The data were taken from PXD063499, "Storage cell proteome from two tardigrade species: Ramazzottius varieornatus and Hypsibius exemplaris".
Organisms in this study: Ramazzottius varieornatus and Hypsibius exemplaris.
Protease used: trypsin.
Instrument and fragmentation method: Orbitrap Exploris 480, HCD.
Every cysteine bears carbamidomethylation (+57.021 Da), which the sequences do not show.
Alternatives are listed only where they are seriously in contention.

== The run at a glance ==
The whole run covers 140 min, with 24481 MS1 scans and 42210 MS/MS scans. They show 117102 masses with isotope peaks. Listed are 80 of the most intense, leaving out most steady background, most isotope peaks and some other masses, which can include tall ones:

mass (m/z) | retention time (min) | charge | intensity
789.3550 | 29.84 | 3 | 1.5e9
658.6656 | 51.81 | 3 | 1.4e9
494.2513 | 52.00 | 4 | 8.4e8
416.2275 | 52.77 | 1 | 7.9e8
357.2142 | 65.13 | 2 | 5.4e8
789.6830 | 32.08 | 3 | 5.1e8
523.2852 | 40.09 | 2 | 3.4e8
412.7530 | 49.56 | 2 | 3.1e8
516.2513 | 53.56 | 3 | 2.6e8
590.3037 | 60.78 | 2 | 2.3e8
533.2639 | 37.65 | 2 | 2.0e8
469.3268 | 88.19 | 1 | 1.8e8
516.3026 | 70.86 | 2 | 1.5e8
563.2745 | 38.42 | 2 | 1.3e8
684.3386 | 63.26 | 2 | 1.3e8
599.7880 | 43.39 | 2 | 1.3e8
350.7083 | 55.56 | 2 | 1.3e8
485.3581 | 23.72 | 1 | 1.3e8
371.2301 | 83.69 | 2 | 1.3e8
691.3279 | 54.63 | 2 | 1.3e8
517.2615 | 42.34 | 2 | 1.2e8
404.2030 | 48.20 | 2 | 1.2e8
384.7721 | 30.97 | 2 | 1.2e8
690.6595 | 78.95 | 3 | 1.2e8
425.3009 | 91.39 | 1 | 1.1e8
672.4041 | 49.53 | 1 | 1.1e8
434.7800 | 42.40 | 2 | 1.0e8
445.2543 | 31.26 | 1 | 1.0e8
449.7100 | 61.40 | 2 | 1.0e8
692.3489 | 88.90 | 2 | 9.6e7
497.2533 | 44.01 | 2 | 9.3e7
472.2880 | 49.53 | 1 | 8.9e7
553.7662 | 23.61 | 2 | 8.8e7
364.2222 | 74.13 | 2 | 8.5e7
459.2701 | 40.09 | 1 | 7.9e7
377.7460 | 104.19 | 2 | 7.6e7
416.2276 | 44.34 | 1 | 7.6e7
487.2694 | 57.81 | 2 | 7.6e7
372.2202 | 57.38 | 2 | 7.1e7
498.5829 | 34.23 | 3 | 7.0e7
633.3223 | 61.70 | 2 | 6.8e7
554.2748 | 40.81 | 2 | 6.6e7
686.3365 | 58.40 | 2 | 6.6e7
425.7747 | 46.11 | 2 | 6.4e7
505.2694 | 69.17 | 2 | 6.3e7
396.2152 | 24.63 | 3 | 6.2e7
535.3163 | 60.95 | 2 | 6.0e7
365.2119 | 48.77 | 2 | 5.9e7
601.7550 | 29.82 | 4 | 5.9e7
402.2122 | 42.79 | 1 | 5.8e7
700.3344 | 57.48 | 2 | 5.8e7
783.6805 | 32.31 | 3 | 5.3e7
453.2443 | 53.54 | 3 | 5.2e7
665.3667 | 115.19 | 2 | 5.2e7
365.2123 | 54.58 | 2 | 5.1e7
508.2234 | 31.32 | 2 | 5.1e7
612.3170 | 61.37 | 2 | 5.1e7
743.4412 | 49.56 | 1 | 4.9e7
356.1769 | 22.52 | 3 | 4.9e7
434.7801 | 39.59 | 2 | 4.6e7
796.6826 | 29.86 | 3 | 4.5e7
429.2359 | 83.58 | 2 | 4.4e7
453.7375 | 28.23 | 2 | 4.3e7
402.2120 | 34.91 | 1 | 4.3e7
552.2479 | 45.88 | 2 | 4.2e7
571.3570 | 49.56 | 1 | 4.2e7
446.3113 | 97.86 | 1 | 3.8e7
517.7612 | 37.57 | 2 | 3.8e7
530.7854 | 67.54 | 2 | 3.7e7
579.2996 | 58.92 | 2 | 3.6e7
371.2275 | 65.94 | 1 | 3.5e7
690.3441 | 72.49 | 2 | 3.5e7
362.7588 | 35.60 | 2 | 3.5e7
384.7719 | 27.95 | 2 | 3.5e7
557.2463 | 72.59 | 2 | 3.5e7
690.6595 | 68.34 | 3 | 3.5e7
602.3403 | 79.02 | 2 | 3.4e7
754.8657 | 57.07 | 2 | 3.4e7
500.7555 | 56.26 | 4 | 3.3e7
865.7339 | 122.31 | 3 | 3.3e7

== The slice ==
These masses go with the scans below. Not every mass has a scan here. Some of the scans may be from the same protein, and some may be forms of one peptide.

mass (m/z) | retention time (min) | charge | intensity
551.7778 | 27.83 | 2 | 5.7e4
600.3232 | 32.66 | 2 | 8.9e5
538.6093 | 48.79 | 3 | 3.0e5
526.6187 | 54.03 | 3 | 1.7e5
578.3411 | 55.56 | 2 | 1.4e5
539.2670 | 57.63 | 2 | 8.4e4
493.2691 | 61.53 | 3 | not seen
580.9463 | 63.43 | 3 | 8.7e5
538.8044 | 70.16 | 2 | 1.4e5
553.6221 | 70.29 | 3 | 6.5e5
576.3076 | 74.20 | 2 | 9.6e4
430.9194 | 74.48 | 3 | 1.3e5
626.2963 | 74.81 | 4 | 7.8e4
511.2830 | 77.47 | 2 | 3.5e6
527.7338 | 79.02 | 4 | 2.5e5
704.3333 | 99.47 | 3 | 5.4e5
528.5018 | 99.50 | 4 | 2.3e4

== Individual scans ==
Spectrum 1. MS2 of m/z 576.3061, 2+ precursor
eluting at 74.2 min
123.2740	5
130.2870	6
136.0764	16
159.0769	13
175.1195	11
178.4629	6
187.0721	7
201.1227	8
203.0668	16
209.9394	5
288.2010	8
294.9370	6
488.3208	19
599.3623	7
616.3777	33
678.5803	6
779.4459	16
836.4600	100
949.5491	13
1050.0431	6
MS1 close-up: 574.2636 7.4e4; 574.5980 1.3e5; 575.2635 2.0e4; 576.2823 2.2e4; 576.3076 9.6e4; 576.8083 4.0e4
Explained peaks: 136.08 (Imm-Y), 175.12 (y1), 201.12 (int(SI)), 203.07 (b2), 288.20 (y2), 488.32 (y4), 616.38 (y5), 779.45 (y6), 836.46 (y7), 949.55 (y8)
Assignment: SDIGYQSILR
Match confidence: 0.99

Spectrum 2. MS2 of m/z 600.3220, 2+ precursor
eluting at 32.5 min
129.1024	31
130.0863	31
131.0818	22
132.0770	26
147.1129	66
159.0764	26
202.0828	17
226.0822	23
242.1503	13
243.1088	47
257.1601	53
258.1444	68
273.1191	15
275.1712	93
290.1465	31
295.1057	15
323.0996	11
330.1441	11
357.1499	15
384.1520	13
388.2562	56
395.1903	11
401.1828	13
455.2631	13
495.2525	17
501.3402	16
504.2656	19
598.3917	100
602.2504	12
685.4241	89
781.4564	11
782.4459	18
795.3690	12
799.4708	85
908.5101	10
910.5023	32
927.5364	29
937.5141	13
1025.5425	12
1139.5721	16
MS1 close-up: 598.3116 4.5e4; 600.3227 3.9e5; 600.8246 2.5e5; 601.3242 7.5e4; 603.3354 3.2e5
Explained peaks: 129.10 (y1-H2O), 130.09 (y1-NH3), 131.08 (a2), 147.11 (y1), 159.08 (b2), 202.08 (int(SN)), 242.15 (int(IQ)), 243.11 (int(NQ)), 257.16 (y2-H2O), 258.14 (y2-NH3), 273.12 (b3), 275.17 (y2), 357.15 (int(NQN)), 384.15 (b4-NH3), 388.26 (y3), 455.26 (y8-H2O++), 501.34 (y4), 598.39 (y5), 602.25 (b6), 685.42 (y6), 781.46 (y7-H2O), 782.45 (y7-NH3), 795.37 (b8-NH3), 799.47 (y7), 910.50 (y8-NH3)
Assignment: ASNQNSPLIQK
Match confidence: 0.99

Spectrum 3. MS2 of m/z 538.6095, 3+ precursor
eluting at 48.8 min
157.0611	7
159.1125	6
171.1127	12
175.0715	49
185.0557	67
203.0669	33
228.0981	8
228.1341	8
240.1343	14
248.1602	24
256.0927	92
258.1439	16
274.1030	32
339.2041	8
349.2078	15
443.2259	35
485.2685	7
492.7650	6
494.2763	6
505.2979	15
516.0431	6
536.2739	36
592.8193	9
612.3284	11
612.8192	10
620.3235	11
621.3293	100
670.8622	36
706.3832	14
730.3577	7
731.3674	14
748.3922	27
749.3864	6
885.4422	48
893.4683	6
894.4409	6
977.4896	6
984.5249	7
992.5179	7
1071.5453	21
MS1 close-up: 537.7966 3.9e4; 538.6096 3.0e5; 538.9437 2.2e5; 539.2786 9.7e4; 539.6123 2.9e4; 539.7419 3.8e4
Explained peaks: 171.11 (int(AV)), 175.07 (a2), 185.06 (b2-H2O), 203.07 (b2), 228.13 (int(AVG)), 240.13 (int(SAV-H2O)), 248.16 (y2), 256.09 (b3-H2O), 258.14 (int(SAV)), 274.10 (b3), 349.21 (y3), 443.23 (y8++), 492.77 (y9++), 505.30 (y5), 536.27 (y10++), 592.82 (y11++), 612.33 (y12-H2O++), 612.82 (y12-NH3++), 620.32 (y6), 621.33 (y12++), 670.86 (y13++), 706.38 (y14++), 731.37 (y7-NH3), 748.39 (y7), 885.44 (y8), 984.52 (y9), 1071.55 (y10)
Assignment: DSAVGLSVHQDGVTTK
Match confidence: 0.99

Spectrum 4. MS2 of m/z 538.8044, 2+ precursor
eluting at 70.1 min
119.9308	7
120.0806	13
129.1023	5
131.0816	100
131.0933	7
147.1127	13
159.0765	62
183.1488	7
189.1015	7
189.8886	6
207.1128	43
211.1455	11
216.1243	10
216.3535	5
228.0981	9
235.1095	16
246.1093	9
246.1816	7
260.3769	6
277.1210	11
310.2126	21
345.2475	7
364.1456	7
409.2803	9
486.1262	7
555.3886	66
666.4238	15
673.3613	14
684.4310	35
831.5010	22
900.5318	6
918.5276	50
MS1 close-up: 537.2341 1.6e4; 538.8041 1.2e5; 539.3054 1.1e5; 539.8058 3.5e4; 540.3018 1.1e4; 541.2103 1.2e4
Explained peaks: 120.08 (Imm-F), 129.10 (y1-H2O), 131.08 (a2), 147.11 (y1), 159.08 (b2), 183.15 (int(PL-CO)), 207.11 (int(SF-CO)), 211.15 (int(PL)), 228.10 (b3-H2O), 235.11 (int(SF)), 246.11 (b3), 246.18 (y2), 277.12 (int(FE)), 310.21 (int(PLV)), 345.25 (y3), 409.28 (int(PLVV)), 555.39 (y5), 666.42 (y6-H2O), 684.43 (y6), 831.50 (y7), 900.53 (y8-H2O), 918.53 (y8)
Assignment: SASFEPLVVK
Match confidence: 0.99

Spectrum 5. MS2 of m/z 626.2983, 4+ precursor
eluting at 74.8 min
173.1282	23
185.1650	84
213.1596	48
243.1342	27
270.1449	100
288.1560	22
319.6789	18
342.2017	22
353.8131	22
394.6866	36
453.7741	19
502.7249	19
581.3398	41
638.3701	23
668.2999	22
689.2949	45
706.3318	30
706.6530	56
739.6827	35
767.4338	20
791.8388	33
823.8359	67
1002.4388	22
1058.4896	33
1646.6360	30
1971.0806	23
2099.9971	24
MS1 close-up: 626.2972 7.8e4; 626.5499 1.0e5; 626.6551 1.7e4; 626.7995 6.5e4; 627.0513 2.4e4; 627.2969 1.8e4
Explained peaks: 270.14 (b3-H2O), 288.16 (b3), 342.20 (int(VLE)), 394.69 (y6++), 502.72 (y8++), 668.30 (y16+++), 689.29 (y5), 791.84 (y13-CH4SO++), 823.84 (y13++), 1058.49 (y17++)
Assignment: SSIVLEVKPWDDETDVHEM[Oxidation]EK
Match confidence: 0.90

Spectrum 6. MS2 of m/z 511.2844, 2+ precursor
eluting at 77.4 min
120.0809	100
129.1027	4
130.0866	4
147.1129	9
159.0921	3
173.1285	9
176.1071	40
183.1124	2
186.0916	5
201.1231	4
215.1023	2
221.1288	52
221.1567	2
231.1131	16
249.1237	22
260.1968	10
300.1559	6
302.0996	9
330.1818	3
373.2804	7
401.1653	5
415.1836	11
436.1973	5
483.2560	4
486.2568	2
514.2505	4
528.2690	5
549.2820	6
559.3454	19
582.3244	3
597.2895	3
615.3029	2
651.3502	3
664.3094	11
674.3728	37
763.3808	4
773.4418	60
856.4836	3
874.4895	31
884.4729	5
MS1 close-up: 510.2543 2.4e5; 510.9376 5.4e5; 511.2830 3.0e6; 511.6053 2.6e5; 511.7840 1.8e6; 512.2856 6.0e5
Explained peaks: 120.08 (Imm-F), 129.10 (y1-H2O), 130.09 (y1-NH3), 147.11 (y1), 173.13 (int(TV-CO)), 183.11 (int(TV-H2O)), 201.12 (int(TV)), 215.10 (int(VD)), 221.13 (a2), 231.11 (b2-H2O), 249.12 (b2), 260.20 (y2), 300.16 (int(GEL)), 302.10 (int(DGE)), 330.18 (b3-H2O), 373.28 (y3), 401.17 (int(VDGE)), 415.18 (int(DGEL)), 559.35 (y5), 674.37 (y6), 773.44 (y7), 856.48 (y8-H2O), 874.49 (y8)
Assignment: FTVDGELLK
Match confidence: 0.98

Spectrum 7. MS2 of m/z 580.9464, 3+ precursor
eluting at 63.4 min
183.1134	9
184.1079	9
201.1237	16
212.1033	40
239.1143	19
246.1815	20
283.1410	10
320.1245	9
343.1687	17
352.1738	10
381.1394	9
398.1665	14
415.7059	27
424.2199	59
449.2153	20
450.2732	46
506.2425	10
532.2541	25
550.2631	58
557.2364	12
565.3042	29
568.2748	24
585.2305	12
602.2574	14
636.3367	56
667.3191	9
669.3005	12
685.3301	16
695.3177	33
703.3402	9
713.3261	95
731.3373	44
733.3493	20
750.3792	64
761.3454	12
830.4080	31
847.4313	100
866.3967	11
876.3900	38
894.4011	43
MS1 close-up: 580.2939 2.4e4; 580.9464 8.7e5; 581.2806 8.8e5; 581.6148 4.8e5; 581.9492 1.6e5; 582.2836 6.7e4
Explained peaks: 184.11 (int(PN-CO)), 201.12 (a2), 212.10 (int(PN)), 239.11 (int(TH)), 246.18 (y2), 283.14 (int(PNA)), 320.12 (int(DGF)), 398.17 (int(PNAD)), 415.71 (y8-NH3++), 424.22 (y8++), 449.22 (b4-H2O), 450.27 (y4), 550.26 (b5-H2O), 565.30 (y5), 568.27 (b5), 602.26 (int(PNADGF)), 636.34 (y6), 703.34 (a6), 713.33 (b6-H2O), 731.34 (b6), 733.35 (y7-NH3), 750.38 (y7), 830.41 (y8-NH3), 847.43 (y8), 876.39 (b7-H2O), 894.40 (b7)
Assignment: EVTHTYYPNADGFVK
Match confidence: 0.99

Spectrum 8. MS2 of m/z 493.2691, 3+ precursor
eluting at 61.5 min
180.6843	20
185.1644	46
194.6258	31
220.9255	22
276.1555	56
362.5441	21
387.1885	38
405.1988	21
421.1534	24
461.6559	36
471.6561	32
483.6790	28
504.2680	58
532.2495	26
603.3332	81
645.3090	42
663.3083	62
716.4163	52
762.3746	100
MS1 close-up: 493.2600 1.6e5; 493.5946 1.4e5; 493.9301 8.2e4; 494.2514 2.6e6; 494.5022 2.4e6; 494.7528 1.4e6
Explained peaks: 276.16 (y2), 387.19 (y3-H2O), 405.20 (y3), 504.27 (y4), 603.33 (y5), 645.31 (b7-H2O), 663.31 (b7), 716.42 (y6), 762.37 (b8)
Assignment: KFGDAGSVIVVEEK
Match confidence: 0.90

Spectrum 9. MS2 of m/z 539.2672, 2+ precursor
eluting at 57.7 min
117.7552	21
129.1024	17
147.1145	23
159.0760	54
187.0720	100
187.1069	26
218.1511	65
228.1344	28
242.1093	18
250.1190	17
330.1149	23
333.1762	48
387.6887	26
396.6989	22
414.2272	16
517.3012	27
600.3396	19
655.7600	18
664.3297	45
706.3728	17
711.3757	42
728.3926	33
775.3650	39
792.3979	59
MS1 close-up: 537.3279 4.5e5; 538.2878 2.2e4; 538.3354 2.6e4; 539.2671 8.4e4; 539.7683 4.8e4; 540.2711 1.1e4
Explained peaks: 129.10 (y1-H2O), 147.11 (y1), 159.08 (a2), 187.07 (b2), 218.15 (y2), 228.13 (int(VQ)), 333.18 (y3), 387.69 (y7-H2O++), 396.70 (y7++), 517.30 (y5), 600.34 (y6-CH4SO), 664.33 (y6), 728.39 (y7-CH4SO), 775.37 (y7-NH3), 792.40 (y7)
Assignment: DAVQM[Oxidation]ALDAK
Match confidence: 0.98

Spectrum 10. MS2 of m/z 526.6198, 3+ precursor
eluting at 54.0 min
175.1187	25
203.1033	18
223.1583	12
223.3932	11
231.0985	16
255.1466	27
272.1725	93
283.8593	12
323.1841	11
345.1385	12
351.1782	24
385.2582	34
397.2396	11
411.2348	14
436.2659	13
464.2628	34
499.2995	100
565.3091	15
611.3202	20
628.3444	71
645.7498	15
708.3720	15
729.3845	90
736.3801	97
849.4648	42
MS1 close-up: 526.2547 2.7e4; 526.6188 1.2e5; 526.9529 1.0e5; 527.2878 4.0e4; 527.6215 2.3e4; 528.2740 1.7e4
Explained peaks: 175.12 (y1), 203.10 (int(TE-CO)), 231.10 (int(TE)), 255.15 (y2-NH3), 272.17 (y2), 323.18 (a4), 345.14 (int(TEN)), 351.18 (b4), 385.26 (y3), 436.27 (a5), 464.26 (b5), 499.30 (y4), 565.31 (b6), 611.32 (y5-NH3), 628.34 (y5), 729.38 (y6), 736.38 (b9), 849.46 (b10)
Assignment: AAAHITGGGLTENIPR
Match confidence: 0.99

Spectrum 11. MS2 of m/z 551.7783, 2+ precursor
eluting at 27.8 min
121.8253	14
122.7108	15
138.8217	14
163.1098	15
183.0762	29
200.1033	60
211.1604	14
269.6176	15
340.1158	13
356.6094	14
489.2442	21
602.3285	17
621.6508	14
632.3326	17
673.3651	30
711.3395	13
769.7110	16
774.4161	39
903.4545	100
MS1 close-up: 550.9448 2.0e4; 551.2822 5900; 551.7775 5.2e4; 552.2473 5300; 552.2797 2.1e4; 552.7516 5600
Explained peaks: 183.08 (b2-NH3), 200.10 (b2), 489.24 (y4), 602.33 (y5), 673.37 (y6), 711.34 (b7-NH3), 774.42 (y7), 903.45 (y8)
Assignment: AQETAINAER
Match confidence: 0.99

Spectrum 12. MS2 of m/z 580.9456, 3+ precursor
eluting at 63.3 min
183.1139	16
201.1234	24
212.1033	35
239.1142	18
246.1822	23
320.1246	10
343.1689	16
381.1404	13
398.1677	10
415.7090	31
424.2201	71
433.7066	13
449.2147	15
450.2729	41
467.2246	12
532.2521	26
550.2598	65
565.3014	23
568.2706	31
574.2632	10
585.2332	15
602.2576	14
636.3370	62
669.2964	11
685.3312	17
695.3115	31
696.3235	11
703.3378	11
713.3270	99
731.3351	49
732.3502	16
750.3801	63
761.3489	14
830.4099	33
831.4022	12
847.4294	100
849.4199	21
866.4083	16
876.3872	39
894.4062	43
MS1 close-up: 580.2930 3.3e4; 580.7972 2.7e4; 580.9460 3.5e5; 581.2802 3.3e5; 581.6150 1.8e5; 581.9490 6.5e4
The same precursor as scan 7 and at about the same time. Recurring here: that scan's b7, y2, y4, y5, y6, y7, y8 and y8++.
Explained peaks: 201.12 (a2), 212.10 (int(PN)), 239.11 (int(TH)), 246.18 (y2), 320.12 (int(DGF)), 398.17 (int(PNAD)), 415.71 (y8-NH3++), 424.22 (y8++), 449.21 (b4-H2O), 450.27 (y4), 467.22 (b4), 550.26 (b5-H2O), 565.30 (y5), 568.27 (b5), 602.26 (int(PNADGF)), 636.34 (y6), 703.34 (a6), 713.33 (b6-H2O), 731.34 (b6), 750.38 (y7), 830.41 (y8-NH3), 847.43 (y8), 866.41 (a7), 876.39 (b7-H2O), 894.41 (b7)
Assignment: EVTHTYYPNADGFVK
Match confidence: 0.99

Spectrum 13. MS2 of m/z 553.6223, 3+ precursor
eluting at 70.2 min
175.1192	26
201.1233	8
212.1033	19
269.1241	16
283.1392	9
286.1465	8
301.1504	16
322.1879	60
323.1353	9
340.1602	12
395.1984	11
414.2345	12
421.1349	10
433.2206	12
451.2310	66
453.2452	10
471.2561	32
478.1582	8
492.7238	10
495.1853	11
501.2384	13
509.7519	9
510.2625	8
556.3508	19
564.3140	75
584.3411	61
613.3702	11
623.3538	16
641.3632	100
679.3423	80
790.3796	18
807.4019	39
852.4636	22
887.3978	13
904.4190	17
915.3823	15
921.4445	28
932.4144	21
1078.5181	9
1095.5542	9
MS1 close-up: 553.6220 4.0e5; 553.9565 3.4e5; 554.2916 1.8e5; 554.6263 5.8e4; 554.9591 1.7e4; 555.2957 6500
Explained peaks: 175.12 (y1), 212.10 (int(PN)), 269.12 (int(GPN)), 283.14 (b3-H2O), 301.15 (b3), 322.19 (y2), 340.16 (int(PNQ)), 395.20 (y6-H2O++), 414.23 (b4), 433.22 (y3-H2O), 451.23 (y3), 453.25 (b5-H2O), 471.26 (b5), 501.24 (y8-NH3++), 509.75 (y8++), 564.31 (y4), 584.34 (b6), 613.37 (a7), 623.35 (b7-H2O), 641.36 (b7), 679.34 (y5), 790.38 (y6-NH3), 807.40 (y6), 852.46 (b9), 904.42 (y7-NH3), 921.44 (y7), 1078.52 (b11-NH3), 1095.55 (b11)
Assignment: KGDLGLGPNQDIEFR
Match confidence: 0.99

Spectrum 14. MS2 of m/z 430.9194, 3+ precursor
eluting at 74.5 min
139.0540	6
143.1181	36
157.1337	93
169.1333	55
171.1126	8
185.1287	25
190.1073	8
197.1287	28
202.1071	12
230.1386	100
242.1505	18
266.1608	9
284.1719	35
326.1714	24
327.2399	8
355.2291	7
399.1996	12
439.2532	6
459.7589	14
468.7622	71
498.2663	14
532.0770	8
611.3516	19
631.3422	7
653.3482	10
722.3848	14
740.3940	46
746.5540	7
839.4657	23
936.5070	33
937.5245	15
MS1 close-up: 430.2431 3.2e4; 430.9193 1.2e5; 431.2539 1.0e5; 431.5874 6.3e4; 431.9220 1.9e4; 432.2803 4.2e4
Explained peaks: 143.12 (int(LG-CO)), 157.13 (a2), 169.13 (int(PV-CO)), 171.11 (int(LG)), 185.13 (b2), 197.13 (int(PV)), 242.15 (b3), 266.16 (y2-H2O), 284.17 (y2), 326.17 (int(PVE)), 399.20 (y3), 439.25 (int(IPVE)), 459.76 (y8-H2O++), 468.76 (y8++), 498.27 (y4), 611.35 (y5), 653.35 (int(PVEIVD)), 722.38 (y6-H2O), 740.39 (y6), 839.47 (y7), 936.51 (y8)
Assignment: ALGIPVEIVDHK
Match confidence: 0.99

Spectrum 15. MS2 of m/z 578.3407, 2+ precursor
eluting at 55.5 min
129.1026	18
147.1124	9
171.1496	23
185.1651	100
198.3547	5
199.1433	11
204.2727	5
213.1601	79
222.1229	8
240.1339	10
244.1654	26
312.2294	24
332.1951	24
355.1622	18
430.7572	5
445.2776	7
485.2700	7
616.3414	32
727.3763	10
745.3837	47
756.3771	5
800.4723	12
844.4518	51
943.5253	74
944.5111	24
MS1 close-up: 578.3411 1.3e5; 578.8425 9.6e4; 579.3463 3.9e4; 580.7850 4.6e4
Explained peaks: 129.10 (y1-H2O), 147.11 (y1), 171.15 (int(VV-CO)), 185.17 (a2), 199.14 (int(VV)), 213.16 (b2), 312.23 (b3), 332.20 (y4), 445.28 (y5), 616.34 (y7), 727.38 (y8-H2O), 745.38 (y8), 844.45 (y9), 943.53 (y10)
Assignment: VIVVEGNIGAGK
Match confidence: 0.99

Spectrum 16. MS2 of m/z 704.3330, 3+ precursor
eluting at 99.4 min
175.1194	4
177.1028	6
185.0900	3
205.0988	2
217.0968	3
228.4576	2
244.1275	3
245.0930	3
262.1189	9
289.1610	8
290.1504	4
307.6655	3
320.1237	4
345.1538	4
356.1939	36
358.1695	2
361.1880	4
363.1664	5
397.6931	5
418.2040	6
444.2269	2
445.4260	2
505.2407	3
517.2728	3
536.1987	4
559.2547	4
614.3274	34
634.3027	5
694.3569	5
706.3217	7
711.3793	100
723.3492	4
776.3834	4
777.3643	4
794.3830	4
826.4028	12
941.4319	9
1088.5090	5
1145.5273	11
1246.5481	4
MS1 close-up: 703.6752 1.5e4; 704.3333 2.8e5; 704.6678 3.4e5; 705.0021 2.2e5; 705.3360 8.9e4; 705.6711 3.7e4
Explained peaks: 175.12 (y1), 177.10 (int(GF-CO)), 205.10 (int(GF)), 244.13 (int(TAA)), 245.09 (b2-NH3), 262.12 (b2), 289.16 (y2), 290.15 (int(AAF)), 307.67 (y5++), 320.12 (int(GFD)), 345.15 (b3-H2O), 356.19 (y6++), 358.17 (int(NTAA)), 361.19 (int(AAFA)), 363.17 (b3), 418.20 (y3), 505.24 (b5), 517.27 (y4), 614.33 (y5), 634.30 (b6-H2O), 694.36 (y6-NH3), 706.32 (b7-NH3), 711.38 (y6), 723.35 (b7), 776.38 (b8-H2O), 777.36 (b8-NH3), 794.38 (b8), 826.40 (y7), 941.43 (y8), 1088.51 (y9), 1145.53 (y10)
Assignment: FNTAAFAAATGFDDPPVENR
Match confidence: 0.99

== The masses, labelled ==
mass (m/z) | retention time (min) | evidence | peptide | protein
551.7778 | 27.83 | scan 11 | AQETAINAER | Myosin heavy chain, non-muscle (A0A9X6NGU3)
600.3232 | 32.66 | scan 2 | ASNQNSPLIQK | ZP domain-containing protein (A0A1W0XD55)
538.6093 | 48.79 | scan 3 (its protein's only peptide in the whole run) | DSAVGLSVHQDGVTTK | NADH dehydrogenase [ubiquinone] 1 beta subcomplex subunit 11, mitochondrial (A0A9X6RK76) (rests on one peptide)
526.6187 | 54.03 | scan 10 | AAAHITGGGLTENIPR | Trifunctional purine biosynthetic protein adenosine-3 (A0A1W0X2D4)
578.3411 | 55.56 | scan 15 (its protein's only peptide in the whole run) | VIVVEGNIGAGK | NADH dehydrogenase [ubiquinone] 1 alpha subcomplex subunit 10, mitochondrial (A0A1W0WVE5) (rests on one peptide)
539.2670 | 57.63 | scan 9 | DAVQM[Oxidation]ALDAK | Trifunctional purine biosynthetic protein adenosine-3 (A0A1W0X2D4)
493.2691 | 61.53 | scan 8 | KFGDAGSVIVVEEK | Trifunctional purine biosynthetic protein adenosine-3 (A0A1W0X2D4)
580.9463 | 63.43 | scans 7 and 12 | EVTHTYYPNADGFVK | Uncharacterized protein (A0A1W0WUP5)
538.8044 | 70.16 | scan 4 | SASFEPLVVK | Trifunctional purine biosynthetic protein adenosine-3 (A0A1W0X2D4)
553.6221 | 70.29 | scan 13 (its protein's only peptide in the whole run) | KGDLGLGPNQDIEFR | 40S ribosomal protein S10 (A0A1W0WVV9) (rests on one peptide)
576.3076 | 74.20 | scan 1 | SDIGYQSILR | Trifunctional purine biosynthetic protein adenosine-3 (A0A1W0X2D4)
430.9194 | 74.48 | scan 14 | ALGIPVEIVDHK | Trifunctional purine biosynthetic protein adenosine-3 (A0A1W0X2D4)
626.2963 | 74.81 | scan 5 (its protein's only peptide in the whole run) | SSIVLEVKPWDDETDVHEM[Oxidation]EK | Translation elongation factor EF1B beta/delta subunit guanine nucleotide exchange domain-containing protein (A0A1D1VNJ5) (rests on one peptide)
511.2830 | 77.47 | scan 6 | FTVDGELLK | Uncharacterized protein (A0A1W0WUP5)
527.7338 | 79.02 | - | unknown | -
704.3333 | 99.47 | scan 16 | FNTAAFAAATGFDDPPVENR | Uncharacterized protein (A0A1W0WUP5)
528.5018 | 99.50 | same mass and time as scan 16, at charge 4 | FNTAAFAAATGFDDPPVENR | Uncharacterized protein (A0A1W0WUP5)

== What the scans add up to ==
- Scans 1, 4, 8, 9, 10 and 14: 6 peptides of Trifunctional purine biosynthetic protein adenosine-3 (BV898_04252, A0A1W0X2D4). These scans cover residues 155-164, 195-208, 439-448, 697-712, 875-886 and 955-964 of its 1054 residues.
- Scans 6, 7, 12 and 16: 3 peptides of Uncharacterized protein (BV898_07130, A0A1W0WUP5). These scans cover residues 35-54, 103-111 and 122-136 of its 154 residues.